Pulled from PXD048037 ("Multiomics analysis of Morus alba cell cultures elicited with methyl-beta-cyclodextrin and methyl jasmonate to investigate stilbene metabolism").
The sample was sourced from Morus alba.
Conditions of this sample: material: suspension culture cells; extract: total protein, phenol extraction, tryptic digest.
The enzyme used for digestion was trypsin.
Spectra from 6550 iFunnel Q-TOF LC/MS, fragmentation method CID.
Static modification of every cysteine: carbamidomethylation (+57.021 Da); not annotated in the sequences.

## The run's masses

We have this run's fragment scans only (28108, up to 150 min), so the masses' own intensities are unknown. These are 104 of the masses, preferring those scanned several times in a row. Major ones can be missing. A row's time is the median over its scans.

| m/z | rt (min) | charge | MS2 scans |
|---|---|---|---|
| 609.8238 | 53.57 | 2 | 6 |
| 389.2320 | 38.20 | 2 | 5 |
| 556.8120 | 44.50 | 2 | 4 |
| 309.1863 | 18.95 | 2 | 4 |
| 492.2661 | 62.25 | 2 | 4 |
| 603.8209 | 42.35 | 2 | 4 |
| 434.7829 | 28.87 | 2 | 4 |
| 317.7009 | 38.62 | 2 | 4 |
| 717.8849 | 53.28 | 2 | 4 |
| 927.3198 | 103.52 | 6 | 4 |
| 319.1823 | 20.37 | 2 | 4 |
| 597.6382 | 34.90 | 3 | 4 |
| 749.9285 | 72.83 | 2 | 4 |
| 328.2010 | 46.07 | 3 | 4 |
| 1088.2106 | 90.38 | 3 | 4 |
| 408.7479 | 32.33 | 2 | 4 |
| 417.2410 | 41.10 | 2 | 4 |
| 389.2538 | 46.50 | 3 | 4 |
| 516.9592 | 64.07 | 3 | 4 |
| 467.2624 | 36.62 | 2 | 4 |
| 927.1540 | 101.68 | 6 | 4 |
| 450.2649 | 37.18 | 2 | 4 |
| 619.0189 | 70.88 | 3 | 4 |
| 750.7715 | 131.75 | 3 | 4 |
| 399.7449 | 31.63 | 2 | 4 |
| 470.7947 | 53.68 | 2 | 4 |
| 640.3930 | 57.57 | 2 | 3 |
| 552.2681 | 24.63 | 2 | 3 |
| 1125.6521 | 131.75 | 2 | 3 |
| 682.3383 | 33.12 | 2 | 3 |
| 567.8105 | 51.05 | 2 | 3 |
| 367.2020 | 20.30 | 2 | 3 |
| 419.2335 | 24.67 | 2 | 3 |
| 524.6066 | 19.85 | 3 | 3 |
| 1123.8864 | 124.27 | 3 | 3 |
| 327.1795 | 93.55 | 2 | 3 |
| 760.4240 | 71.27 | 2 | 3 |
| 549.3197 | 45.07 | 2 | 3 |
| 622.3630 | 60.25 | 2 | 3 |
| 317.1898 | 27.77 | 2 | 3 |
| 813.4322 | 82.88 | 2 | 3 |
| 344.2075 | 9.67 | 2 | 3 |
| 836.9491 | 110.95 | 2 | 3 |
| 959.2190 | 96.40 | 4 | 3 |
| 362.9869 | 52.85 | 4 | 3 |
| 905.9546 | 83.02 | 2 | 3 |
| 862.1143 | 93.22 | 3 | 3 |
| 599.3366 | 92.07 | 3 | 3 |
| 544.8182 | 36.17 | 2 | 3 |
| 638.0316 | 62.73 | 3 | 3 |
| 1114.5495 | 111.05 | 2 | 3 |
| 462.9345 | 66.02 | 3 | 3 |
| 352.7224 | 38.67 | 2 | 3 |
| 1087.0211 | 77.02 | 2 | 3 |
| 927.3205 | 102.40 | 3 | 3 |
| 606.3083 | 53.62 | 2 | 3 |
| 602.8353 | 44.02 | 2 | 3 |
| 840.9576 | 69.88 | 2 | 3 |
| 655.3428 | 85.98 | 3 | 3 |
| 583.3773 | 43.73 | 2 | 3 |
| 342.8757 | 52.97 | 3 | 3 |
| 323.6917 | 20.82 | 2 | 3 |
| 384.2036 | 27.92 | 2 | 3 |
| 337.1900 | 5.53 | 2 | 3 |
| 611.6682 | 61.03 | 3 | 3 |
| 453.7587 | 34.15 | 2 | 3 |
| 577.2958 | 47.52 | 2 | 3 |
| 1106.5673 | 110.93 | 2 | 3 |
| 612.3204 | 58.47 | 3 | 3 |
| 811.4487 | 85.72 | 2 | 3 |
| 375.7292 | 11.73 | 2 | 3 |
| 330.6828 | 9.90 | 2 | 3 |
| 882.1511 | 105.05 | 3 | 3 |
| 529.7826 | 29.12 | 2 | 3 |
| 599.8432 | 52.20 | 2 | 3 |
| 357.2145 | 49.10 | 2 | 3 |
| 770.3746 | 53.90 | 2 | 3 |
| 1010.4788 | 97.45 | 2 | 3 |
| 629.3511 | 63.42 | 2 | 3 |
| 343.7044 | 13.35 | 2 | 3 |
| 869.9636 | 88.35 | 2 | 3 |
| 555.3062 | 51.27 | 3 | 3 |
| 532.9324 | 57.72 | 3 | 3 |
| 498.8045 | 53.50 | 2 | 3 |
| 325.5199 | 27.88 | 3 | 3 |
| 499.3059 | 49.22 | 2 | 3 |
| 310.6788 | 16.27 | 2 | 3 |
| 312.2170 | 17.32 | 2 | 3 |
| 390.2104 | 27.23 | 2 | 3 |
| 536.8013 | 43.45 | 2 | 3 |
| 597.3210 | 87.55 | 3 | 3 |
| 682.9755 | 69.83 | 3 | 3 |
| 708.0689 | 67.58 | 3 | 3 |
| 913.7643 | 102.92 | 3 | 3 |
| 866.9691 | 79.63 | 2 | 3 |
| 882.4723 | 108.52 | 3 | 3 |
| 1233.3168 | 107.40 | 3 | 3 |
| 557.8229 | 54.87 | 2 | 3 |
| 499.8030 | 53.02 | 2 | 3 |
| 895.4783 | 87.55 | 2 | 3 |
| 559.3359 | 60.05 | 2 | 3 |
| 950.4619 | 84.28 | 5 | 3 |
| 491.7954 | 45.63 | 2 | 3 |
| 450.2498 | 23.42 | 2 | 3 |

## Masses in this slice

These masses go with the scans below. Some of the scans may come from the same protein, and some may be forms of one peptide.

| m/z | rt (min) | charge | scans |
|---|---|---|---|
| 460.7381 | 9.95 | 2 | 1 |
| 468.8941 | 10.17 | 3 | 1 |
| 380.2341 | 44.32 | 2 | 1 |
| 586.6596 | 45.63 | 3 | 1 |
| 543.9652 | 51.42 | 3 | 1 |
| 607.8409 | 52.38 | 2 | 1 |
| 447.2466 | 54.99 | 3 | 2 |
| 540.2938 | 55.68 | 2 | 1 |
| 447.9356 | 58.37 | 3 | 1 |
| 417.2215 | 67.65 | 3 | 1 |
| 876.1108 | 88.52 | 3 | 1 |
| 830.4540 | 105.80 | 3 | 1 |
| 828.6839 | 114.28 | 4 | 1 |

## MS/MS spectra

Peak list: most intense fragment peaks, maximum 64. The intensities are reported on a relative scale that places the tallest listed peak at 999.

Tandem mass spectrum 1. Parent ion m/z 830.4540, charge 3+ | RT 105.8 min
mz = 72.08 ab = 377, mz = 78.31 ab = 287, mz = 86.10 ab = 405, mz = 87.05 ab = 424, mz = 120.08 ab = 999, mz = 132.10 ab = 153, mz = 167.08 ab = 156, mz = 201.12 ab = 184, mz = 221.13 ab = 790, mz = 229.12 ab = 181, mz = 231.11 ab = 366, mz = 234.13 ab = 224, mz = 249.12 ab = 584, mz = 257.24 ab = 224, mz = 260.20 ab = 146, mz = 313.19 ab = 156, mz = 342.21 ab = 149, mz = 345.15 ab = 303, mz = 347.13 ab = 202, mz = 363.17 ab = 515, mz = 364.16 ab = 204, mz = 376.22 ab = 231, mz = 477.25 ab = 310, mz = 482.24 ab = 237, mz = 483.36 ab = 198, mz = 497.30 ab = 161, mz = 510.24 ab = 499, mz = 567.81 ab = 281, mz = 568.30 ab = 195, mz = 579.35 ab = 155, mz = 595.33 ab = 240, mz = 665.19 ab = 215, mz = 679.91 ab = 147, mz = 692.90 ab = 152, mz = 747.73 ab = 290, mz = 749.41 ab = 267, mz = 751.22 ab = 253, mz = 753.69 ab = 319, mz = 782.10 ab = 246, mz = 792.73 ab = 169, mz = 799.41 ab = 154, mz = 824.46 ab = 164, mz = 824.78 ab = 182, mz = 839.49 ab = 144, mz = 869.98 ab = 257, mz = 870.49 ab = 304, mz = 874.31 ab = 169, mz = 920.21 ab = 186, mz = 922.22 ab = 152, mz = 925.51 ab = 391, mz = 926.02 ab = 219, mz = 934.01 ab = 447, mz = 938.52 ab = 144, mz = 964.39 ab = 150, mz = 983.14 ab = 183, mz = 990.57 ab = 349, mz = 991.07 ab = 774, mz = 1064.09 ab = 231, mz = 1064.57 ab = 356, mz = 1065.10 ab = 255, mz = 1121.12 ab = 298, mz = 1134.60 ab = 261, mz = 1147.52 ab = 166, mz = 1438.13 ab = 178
Candidates:
#1 FTNFIQAAVLLHPSFVTLDDIK, probability 90%
From: Dienelactone hydrolase domain-containing protein (L484_010045, W9SA73, Morus notabilis)
Labelled peaks:
260.20 y2
1134.60 y10
567.81 y10++
749.41 y13++
869.98 y16++
934.01 y17++
990.57 y18++
1064.09 y19++
1121.12 y20++
249.12 b2
363.17 b3
510.24 b4
925.51 y17-NH3++
231.11 b2-H2O
345.15 b3-H2O
221.13 a2
482.24 a4
824.46 parent-H2O+++
824.78 parent-NH3+++
201.12 internal VT
229.12 internal LD
313.19 internal IQA
72.08 V immonium
86.10 L/I immonium
120.08 F immonium
870.49 y16++ 13C
991.07 y18++ 13C

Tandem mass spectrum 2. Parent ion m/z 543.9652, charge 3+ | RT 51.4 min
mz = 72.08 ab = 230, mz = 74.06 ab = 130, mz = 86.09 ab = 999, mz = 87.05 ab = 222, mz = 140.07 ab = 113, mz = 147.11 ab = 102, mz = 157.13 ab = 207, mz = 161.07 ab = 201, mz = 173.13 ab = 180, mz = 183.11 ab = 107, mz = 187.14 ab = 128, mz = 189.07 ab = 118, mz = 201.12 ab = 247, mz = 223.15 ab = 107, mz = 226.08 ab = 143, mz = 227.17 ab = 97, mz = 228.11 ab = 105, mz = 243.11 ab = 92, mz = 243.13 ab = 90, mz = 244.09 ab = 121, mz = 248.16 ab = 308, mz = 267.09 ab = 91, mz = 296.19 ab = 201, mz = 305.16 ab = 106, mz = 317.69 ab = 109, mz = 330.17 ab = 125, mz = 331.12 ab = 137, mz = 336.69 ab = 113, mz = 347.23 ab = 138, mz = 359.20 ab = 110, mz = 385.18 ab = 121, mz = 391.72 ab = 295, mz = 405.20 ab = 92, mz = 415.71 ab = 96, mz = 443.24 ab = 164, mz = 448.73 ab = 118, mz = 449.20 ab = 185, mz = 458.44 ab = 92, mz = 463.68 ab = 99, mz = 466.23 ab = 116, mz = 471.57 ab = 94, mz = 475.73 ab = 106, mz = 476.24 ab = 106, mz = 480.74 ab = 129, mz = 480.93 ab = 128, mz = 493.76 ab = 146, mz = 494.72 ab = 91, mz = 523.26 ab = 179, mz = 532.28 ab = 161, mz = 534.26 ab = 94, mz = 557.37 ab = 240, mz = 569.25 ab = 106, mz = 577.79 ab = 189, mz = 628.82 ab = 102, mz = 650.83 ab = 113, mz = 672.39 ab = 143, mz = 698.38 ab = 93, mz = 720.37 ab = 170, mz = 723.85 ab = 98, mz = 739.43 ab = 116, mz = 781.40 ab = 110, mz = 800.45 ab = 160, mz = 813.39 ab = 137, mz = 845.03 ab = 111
Candidates:
#1 LSIETTANQDPLVTK, probability 99%
From: Superoxide dismutase (L484_010676, W9RZP5, Morus notabilis)
Labelled peaks:
248.16 y2
347.23 y3
557.37 y5
672.39 y6
336.69 y6++
800.45 y7
201.12 b2
443.24 b4
391.72 y7-H2O++
296.19 b3-H2O
698.38 b7-H2O
813.39 b8-NH3
173.13 a2
72.08 V immonium
86.09 L/I immonium
87.05 N immonium

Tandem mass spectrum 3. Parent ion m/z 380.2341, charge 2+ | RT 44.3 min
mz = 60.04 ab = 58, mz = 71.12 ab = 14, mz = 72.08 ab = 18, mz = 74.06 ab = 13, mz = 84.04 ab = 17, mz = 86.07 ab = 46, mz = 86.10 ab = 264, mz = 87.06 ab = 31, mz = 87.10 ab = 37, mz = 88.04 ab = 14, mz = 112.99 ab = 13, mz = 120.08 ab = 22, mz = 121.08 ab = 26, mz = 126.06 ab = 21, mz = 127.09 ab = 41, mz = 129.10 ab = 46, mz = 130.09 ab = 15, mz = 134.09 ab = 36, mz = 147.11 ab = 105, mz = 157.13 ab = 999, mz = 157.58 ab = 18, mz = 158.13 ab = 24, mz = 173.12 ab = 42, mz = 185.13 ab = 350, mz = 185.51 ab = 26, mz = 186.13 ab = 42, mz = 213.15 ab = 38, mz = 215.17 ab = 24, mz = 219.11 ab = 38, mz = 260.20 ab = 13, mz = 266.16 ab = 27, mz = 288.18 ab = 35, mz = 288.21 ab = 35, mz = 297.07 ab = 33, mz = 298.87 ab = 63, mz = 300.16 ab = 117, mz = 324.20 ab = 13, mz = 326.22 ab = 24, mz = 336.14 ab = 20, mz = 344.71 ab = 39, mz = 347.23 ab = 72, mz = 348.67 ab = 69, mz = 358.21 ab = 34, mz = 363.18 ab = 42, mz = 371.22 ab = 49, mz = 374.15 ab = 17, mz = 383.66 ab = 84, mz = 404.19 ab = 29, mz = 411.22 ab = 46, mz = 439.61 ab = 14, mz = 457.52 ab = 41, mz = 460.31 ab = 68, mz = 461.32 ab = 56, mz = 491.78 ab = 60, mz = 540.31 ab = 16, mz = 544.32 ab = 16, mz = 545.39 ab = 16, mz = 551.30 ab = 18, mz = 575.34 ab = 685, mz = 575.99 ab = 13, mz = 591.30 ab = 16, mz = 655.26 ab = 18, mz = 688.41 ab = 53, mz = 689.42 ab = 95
Candidates:
#1 ALDISLK, probability 90%
From: nicotinate-nucleotide diphosphorylase (carboxylating) (L484_009961, W9SGV4, Morus notabilis)
Labelled peaks:
147.11 y1
260.20 y2
347.23 y3
460.31 y4
575.34 y5
688.41 y6
344.71 y6++
185.13 b2
300.16 b3
130.09 y1-NH3
157.13 a2
60.04 S immonium
86.10 L/I immonium
88.04 D immonium

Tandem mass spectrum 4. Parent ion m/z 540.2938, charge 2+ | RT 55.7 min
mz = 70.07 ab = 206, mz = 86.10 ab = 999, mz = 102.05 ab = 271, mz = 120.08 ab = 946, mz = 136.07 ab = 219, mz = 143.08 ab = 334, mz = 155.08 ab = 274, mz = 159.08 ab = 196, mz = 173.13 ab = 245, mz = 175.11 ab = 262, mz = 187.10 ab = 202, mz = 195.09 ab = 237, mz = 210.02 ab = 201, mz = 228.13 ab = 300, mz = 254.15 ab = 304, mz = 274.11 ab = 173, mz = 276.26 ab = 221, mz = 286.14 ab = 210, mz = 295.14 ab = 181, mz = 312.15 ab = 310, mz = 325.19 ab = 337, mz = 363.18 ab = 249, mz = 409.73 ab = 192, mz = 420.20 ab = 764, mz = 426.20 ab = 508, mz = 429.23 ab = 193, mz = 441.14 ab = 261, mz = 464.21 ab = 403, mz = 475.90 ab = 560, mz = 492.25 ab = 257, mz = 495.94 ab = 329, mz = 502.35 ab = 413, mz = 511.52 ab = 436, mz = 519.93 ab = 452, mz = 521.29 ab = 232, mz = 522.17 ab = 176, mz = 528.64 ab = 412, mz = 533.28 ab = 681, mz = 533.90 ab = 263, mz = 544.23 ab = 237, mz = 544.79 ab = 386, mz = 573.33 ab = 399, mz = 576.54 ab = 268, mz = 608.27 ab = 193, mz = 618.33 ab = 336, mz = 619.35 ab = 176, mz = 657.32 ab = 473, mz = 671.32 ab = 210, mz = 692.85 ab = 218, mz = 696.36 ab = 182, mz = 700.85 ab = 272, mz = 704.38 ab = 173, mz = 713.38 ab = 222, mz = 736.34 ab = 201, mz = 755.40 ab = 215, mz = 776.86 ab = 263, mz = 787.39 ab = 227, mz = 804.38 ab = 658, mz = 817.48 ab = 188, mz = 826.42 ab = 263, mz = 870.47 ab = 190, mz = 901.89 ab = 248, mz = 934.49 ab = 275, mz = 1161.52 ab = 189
Candidates:
#1 PGVAHGWTVR, probability 50%
From: Dienelactone hydrolase domain-containing protein (L484_010045, W9SA73, Morus notabilis), if the peptide is right
Labelled peaks:
618.33 y5
755.40 y6
826.42 y7
155.08 b2
254.15 b3
325.19 b4
70.07 P immonium

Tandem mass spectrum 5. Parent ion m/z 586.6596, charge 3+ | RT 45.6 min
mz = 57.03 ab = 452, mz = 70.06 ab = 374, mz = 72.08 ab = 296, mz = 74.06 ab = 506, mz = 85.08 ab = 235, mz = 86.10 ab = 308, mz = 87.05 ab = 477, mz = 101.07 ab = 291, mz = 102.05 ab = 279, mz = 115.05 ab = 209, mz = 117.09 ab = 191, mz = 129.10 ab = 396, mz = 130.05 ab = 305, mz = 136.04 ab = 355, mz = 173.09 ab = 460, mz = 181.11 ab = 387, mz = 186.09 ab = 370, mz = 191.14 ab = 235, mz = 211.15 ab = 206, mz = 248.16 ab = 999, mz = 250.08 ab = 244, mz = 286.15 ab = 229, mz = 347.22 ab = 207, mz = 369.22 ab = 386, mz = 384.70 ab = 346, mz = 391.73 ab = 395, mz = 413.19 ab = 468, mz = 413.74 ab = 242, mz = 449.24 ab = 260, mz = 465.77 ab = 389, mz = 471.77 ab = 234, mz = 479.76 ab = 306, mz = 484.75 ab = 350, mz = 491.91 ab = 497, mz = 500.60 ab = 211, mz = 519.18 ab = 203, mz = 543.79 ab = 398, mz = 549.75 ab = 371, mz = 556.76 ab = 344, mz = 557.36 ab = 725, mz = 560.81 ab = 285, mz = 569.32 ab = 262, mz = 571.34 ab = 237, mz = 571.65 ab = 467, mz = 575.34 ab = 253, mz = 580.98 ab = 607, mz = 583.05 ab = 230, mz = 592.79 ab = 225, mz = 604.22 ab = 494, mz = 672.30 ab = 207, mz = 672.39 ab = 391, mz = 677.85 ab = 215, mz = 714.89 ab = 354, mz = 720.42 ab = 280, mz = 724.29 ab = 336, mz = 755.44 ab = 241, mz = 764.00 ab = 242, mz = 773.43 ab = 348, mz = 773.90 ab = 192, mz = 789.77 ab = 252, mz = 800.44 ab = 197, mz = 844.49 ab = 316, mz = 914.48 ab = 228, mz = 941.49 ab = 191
Compared with scan 2, the neutral mass is about 128.08 Da heavier. Shared peaks include that scan's y2, y3, y5 and y7. Shifted by that mass: scan 2's b4 to 571.34 (b5 here).
Candidates:
#1 KLSIETTANQDPLVTK, probability 99%
From: Superoxide dismutase (L484_010676, W9RZP5, Morus notabilis)
Labelled peaks:
74.06 y1++
248.16 y2
347.22 y3
557.36 y5
800.44 y7
914.48 y8
571.34 b5
672.39 b6
773.43 b7
479.76 b9++
543.79 b10++
449.24 y8-NH3++
484.75 y9-NH3++
413.74 b8-H2O++
941.49 b9-NH3
592.79 b11-NH3++
580.98 parent-NH3+++
70.06 P immonium
72.08 V immonium
86.10 L/I immonium
87.05 N immonium
101.07 Q immonium
102.05 E immonium

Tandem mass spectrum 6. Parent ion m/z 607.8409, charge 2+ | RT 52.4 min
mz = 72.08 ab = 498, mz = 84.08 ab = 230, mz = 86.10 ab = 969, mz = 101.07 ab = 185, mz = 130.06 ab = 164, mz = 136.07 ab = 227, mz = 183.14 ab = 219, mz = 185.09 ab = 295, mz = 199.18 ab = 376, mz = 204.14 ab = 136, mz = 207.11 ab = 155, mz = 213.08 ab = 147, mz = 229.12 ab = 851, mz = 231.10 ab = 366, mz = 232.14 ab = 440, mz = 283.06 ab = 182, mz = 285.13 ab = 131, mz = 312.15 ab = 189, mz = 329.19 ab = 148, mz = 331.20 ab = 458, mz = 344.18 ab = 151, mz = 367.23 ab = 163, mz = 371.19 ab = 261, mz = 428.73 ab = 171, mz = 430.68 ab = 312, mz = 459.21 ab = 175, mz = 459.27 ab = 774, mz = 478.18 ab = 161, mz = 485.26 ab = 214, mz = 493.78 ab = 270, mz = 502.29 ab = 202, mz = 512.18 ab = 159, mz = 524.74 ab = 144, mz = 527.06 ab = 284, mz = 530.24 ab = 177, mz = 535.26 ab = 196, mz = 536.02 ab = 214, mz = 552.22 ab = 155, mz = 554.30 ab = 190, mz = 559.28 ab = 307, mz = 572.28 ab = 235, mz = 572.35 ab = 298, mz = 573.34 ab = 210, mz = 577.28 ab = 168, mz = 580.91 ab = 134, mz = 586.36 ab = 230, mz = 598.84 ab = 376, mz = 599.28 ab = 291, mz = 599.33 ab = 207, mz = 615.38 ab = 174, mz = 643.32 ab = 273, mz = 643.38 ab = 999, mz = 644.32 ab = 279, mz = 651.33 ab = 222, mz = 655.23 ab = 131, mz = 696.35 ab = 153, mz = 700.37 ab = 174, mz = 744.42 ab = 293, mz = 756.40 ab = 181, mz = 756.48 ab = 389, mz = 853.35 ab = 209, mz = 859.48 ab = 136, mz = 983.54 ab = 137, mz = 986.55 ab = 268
Candidates:
#1 IDTELALQVGR, probability 99%
From: nicotinate-nucleotide diphosphorylase (carboxylating) (L484_009961, W9SGV4, Morus notabilis)
Labelled peaks:
232.14 y2
459.27 y4
572.35 y5
643.38 y6
756.48 y7
986.55 y9
493.78 y9++
229.12 b2
459.21 b4
643.32 b6
983.54 b9
485.26 y9-NH3++
598.84 parent-H2O++
599.33 parent-NH3++
231.10 internal TE
344.18 internal TEL
72.08 V immonium
86.10 L/I immonium

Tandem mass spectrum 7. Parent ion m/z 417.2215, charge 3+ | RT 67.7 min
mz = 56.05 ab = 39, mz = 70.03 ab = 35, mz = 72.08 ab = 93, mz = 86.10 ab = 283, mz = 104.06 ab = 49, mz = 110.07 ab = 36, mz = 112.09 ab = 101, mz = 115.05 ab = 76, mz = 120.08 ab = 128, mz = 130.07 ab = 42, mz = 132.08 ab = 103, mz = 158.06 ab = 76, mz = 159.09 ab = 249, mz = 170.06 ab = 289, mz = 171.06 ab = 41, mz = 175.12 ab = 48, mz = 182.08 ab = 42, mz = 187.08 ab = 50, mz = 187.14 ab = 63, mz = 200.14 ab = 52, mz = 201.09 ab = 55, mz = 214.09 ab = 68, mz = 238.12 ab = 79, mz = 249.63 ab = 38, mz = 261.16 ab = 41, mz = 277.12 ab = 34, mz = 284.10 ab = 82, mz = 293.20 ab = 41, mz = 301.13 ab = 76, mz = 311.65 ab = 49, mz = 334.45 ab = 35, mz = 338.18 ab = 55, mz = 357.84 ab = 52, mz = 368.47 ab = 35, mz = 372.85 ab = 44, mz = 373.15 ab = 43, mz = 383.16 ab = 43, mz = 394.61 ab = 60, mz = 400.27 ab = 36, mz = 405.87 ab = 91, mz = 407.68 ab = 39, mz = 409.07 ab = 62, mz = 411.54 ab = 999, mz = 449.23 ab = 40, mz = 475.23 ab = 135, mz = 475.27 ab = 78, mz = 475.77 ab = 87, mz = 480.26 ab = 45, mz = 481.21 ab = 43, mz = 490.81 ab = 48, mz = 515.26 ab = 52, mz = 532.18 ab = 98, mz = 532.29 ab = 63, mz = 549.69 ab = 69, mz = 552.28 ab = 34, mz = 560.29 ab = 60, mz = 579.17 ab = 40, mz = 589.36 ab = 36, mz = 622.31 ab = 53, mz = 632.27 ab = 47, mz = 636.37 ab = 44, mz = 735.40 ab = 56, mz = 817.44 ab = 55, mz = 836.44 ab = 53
Candidates:
#1 WNITLFHYR, probability 99%
From: Threonine dehydratase (L484_022629, W9RGL2, Morus notabilis)
Labelled peaks:
175.12 y1
338.18 y2
475.23 y3
238.12 y3++
622.31 y4
735.40 y5
836.44 y6
475.27 y7++
532.29 y8++
301.13 b2
515.26 b4
284.10 b2-NH3
411.54 parent-NH3+++
261.16 internal LF
86.10 L/I immonium
112.09 R-NH3 immonium
120.08 F immonium
159.09 W immonium
475.77 y7++ 13C

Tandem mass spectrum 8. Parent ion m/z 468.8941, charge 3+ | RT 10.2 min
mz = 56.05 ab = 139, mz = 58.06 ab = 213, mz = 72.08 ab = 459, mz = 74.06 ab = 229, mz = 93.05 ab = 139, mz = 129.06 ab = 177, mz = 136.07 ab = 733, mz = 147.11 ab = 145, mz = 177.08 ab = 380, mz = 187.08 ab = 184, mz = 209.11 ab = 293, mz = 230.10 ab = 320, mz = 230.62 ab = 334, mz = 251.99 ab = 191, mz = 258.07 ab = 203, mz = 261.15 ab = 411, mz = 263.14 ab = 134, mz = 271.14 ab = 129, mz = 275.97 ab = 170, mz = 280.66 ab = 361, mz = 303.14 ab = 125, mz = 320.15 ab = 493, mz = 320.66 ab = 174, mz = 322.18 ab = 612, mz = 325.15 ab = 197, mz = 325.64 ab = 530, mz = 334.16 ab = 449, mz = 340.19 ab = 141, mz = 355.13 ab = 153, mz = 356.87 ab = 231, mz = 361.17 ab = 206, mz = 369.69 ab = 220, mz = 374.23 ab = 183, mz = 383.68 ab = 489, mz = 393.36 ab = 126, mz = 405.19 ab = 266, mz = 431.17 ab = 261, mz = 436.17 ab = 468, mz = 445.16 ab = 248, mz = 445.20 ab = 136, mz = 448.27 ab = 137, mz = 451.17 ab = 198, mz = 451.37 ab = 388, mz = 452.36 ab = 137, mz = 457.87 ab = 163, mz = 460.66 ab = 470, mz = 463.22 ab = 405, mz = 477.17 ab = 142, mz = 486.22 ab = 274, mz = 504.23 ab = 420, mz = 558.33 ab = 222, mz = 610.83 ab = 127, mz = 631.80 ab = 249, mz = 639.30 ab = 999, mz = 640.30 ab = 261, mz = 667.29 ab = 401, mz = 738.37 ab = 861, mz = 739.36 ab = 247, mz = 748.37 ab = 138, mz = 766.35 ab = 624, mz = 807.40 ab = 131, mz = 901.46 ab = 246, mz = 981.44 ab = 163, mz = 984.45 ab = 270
Candidates:
#1 HHQTYVTNYNK, probability 95%
From: Superoxide dismutase (L484_010676, W9RZP5, Morus notabilis)
Labelled peaks:
74.06 y1++
261.15 y2
639.30 y5
320.15 y5++
738.37 y6
369.69 y6++
901.46 y7
504.23 b4
667.29 b5
334.16 b5++
766.35 b6
981.44 b8
486.22 b4-H2O
325.15 b5-H2O++
325.64 b5-NH3++
463.22 parent-NH3+++
263.14 internal YV
72.08 V immonium
136.07 Y immonium

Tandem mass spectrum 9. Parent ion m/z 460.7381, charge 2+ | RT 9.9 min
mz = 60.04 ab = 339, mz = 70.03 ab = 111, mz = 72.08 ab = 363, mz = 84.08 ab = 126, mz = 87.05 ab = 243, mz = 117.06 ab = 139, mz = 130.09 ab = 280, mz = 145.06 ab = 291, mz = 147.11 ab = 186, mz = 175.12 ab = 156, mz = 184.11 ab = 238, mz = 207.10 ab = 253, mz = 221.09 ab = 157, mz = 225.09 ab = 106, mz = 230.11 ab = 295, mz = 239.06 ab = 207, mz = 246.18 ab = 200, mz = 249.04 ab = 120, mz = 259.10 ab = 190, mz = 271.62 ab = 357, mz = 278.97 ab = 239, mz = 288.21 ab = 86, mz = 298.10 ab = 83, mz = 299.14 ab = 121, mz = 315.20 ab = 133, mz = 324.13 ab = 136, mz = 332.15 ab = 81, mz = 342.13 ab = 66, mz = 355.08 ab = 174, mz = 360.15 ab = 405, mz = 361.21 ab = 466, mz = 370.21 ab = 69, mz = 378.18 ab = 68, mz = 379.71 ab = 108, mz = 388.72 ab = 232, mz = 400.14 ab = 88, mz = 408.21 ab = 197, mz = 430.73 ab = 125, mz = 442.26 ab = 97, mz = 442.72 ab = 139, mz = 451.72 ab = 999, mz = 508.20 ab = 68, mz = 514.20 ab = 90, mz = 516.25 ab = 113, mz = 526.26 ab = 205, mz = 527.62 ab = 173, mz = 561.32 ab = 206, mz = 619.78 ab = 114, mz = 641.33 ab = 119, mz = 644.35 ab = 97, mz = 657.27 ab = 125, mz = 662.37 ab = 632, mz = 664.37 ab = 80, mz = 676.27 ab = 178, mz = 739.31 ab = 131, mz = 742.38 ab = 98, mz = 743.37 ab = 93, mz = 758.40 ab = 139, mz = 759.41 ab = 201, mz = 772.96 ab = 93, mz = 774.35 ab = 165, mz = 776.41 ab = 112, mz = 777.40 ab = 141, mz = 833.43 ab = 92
Candidates:
#1 SGNTTWVR, probability 90%
From: Monothiol glutaredoxin-S16 (L484_016395, W9SCK7, Morus notabilis)
Labelled peaks:
175.12 y1
561.32 y4
662.37 y5
776.41 y6
833.43 y7
145.06 b2
259.10 b3
360.15 b4
644.35 y5-H2O
758.40 y6-H2O
379.71 y6-H2O++
408.21 y7-H2O++
451.72 parent-H2O++
72.08 V immonium

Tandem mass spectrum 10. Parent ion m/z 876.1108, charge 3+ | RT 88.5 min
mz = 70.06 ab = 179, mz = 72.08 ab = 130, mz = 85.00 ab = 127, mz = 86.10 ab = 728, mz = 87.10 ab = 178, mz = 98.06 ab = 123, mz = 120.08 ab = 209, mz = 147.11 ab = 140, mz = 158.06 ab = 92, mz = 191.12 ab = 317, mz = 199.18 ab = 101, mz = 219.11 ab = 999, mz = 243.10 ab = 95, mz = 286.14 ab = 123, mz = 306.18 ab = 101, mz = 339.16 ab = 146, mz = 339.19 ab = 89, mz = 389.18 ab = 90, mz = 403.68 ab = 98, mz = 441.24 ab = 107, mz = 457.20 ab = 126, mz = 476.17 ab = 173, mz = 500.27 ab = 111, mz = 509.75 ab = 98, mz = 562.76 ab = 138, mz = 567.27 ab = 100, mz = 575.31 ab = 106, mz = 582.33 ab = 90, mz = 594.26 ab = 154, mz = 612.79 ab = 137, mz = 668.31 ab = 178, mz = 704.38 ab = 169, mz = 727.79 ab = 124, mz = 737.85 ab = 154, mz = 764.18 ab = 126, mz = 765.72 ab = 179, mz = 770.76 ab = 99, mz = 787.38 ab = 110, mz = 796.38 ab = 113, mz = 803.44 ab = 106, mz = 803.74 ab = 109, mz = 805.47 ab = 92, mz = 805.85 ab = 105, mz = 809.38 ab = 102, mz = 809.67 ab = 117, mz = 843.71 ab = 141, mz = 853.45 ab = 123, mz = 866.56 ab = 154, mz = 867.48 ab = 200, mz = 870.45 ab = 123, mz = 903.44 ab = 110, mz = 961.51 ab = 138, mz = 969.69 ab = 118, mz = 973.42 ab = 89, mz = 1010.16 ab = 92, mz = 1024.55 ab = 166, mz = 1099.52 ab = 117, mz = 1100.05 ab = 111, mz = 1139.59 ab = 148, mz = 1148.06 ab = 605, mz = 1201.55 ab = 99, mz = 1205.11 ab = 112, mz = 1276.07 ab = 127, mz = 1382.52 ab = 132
Candidates:
#1 AFIPPFDHPDVIMGQGTVGMEIVR, probability 90%
From: Threonine dehydratase (L484_022629, W9RGL2, Morus notabilis)
Labelled peaks:
704.38 y6
803.44 y7
961.51 y9
1099.52 y20++
1148.06 y21++
219.11 b2
903.44 b17-H2O++
191.12 a2
389.18 internal TVGM
70.06 P immonium
72.08 V immonium
86.10 L/I immonium
120.08 F immonium

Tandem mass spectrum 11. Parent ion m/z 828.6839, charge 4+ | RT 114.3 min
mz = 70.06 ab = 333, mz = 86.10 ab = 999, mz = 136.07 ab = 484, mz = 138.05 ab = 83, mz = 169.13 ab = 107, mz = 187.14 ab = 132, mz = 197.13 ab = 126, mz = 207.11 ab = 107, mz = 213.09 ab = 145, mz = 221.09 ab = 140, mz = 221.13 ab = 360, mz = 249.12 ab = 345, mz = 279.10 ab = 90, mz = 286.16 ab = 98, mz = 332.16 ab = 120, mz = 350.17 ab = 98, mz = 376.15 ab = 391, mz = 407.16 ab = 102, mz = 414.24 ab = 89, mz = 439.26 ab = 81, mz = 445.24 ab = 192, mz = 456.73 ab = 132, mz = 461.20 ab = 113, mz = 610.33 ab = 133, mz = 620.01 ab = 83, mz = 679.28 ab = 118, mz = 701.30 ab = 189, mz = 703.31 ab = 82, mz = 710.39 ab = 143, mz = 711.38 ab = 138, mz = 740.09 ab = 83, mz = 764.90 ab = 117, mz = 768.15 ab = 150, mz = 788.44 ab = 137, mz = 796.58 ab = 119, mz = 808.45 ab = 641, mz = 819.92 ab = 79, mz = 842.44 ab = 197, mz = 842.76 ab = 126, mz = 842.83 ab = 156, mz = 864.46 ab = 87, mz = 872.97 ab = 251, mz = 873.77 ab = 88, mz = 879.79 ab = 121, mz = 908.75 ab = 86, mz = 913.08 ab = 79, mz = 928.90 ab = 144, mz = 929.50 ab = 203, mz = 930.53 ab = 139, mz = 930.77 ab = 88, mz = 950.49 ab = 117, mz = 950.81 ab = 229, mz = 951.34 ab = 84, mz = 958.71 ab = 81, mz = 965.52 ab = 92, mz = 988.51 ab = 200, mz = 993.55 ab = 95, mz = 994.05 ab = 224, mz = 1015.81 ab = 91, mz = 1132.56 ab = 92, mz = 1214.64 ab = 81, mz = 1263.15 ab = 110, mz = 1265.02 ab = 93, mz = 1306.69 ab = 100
Candidates:
#1 TFTLPDLPYDYGALEPVISAEIMLLHHQK, probability 90%
From: Superoxide dismutase (L484_010676, W9RZP5, Morus notabilis)
Labelled peaks:
610.33 y10++
1306.69 y11
710.39 y12++
808.45 y14++
872.97 y15++
929.50 y16++
620.01 y16+++
993.55 y18++
1132.56 y20++
879.79 y23+++
950.49 y25+++
249.12 b2
350.17 b3
864.46 y15-NH3++
332.16 b3-H2O
445.24 b4-H2O
221.13 a2
169.13 internal PV-CO
197.13 internal PV
213.09 internal PD
221.09 internal YG
279.10 internal YD
376.15 internal PYD
407.16 internal DYGA
70.06 P immonium
86.10 L/I immonium
136.07 Y immonium
994.05 y18++ 13C

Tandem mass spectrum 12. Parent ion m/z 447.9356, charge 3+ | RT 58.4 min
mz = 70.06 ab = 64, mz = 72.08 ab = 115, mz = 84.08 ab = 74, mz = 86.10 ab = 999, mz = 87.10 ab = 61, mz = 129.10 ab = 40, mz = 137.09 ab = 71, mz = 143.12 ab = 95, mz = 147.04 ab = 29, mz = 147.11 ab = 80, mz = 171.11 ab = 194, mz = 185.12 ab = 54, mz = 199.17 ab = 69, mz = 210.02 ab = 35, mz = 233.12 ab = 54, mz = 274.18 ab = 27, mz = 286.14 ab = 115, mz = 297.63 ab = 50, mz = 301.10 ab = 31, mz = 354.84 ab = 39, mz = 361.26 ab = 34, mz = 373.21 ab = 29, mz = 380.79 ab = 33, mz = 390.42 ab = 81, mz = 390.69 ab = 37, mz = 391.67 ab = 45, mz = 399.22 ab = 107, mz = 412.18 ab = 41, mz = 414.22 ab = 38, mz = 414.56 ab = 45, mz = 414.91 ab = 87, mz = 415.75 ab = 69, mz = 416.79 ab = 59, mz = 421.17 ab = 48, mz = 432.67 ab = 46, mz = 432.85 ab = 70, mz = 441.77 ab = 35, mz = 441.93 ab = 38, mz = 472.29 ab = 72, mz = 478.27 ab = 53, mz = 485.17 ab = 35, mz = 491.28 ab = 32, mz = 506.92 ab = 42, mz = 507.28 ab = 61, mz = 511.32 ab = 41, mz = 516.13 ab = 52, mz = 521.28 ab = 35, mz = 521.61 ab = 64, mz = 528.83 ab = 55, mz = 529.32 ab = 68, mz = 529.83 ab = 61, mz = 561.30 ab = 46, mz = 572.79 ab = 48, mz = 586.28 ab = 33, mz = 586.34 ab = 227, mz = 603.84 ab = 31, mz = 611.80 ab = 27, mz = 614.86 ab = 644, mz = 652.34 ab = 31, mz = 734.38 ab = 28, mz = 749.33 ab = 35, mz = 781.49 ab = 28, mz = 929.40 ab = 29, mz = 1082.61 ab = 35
Candidates:
#1 LGDILLRPSMVK, probability 99%
From: GrpE protein homolog (L484_004151, W9QF93, Morus notabilis)
Labelled peaks:
147.11 y1
561.30 y5
415.75 y7++
472.29 y8++
528.83 y9++
586.34 y10++
614.86 y11++
171.11 b2
286.14 b3
399.22 b4
781.49 b7
129.10 y1-H2O
143.12 a2
441.93 parent-H2O+++
70.06 P immonium
72.08 V immonium
86.10 L/I immonium

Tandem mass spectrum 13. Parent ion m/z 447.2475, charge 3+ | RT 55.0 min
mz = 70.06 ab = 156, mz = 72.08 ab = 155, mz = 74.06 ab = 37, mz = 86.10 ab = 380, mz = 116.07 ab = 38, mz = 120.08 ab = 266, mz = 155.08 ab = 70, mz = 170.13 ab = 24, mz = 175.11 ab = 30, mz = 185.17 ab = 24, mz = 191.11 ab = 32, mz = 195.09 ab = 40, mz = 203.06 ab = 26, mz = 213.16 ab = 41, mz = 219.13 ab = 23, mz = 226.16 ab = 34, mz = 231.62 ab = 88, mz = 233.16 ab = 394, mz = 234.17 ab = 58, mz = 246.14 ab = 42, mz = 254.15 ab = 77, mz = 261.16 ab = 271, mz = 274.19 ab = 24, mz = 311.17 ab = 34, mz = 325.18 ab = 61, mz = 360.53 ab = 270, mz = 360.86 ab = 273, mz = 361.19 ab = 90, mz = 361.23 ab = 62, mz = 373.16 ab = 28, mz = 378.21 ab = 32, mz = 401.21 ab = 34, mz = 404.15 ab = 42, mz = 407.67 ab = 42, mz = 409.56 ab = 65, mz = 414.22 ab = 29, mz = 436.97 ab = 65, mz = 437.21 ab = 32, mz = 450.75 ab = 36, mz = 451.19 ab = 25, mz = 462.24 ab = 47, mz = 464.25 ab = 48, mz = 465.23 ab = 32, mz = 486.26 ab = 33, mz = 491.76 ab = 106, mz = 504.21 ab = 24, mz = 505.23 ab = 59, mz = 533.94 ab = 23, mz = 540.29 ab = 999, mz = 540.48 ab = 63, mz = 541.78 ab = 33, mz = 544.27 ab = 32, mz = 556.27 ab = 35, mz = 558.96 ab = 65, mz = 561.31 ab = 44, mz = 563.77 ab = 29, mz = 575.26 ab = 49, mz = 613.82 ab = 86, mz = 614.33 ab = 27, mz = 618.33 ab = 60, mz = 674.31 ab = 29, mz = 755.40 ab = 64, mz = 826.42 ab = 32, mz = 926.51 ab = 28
Candidates:
#1 IFPGVAHGWTVR, probability 99%
From: Dienelactone hydrolase domain-containing protein (L484_010045, W9SA73, Morus notabilis)
Labelled peaks:
274.19 y2
561.31 y4
618.33 y5
755.40 y6
378.21 y6++
826.42 y7
491.76 y9++
540.29 y10++
360.53 y10+++
613.82 y11++
261.16 b2
233.16 a2
155.08 internal PG
195.09 internal HG
254.15 internal PGV
325.18 internal PGVA
401.21 internal FPGV
462.24 internal PGVAH
70.06 P immonium
72.08 V immonium
74.06 T immonium
86.10 L/I immonium
120.08 F immonium
360.86 y10+++ 13C

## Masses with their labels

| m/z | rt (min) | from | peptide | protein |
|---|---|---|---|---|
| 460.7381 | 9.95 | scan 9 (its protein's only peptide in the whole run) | SGNTTWVR | Monothiol glutaredoxin-S16 (W9SCK7) (rests on one peptide) |
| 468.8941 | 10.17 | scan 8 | HHQTYVTNYNK | Superoxide dismutase (W9RZP5) |
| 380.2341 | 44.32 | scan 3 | ALDISLK | nicotinate-nucleotide diphosphorylase (carboxylating) (W9SGV4) |
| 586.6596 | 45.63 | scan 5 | KLSIETTANQDPLVTK | Superoxide dismutase (W9RZP5) |
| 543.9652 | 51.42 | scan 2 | LSIETTANQDPLVTK | Superoxide dismutase (W9RZP5) |
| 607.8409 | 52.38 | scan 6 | IDTELALQVGR | nicotinate-nucleotide diphosphorylase (carboxylating) (W9SGV4) |
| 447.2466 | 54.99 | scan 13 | IFPGVAHGWTVR | Dienelactone hydrolase domain-containing protein (W9SA73) |
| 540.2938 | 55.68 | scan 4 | PGVAHGWTVR (only a guess) | Dienelactone hydrolase domain-containing protein (W9SA73), if the peptide is right |
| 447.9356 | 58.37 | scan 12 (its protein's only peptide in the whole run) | LGDILLRPSMVK | GrpE protein homolog (W9QF93) (rests on one peptide) |
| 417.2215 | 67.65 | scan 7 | WNITLFHYR | Threonine dehydratase (W9RGL2) |
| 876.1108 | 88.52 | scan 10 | AFIPPFDHPDVIMGQGTVGMEIVR | Threonine dehydratase (W9RGL2) |
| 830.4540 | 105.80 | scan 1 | FTNFIQAAVLLHPSFVTLDDIK | Dienelactone hydrolase domain-containing protein (W9SA73) |
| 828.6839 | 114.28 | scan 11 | TFTLPDLPYDYGALEPVISAEIMLLHHQK | Superoxide dismutase (W9RZP5) |

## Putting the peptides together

- Scans 1 and 13: 2 peptides of Dienelactone hydrolase domain-containing protein (L484_010045, W9SA73, Morus notabilis). These scans cover residues 138-159 and 200-211 of its 239 residues. Scan 4 may belong here too.
- Scans 2, 5, 8 and 11: 4 peptides of Superoxide dismutase (L484_010676, W9RZP5, Morus notabilis). These scans cover residues 31-70 and 167-182 of its 238 residues.
- Scans 3 and 6: 2 peptides of nicotinate-nucleotide diphosphorylase (carboxylating) (L484_009961, W9SGV4, Morus notabilis). These scans cover residues 354-371 of its 376 residues.
- Scans 7 and 10: 2 peptides of Threonine dehydratase (L484_022629, W9RGL2, Morus notabilis). These scans cover residues 249-272 and 554-562 of its 610 residues.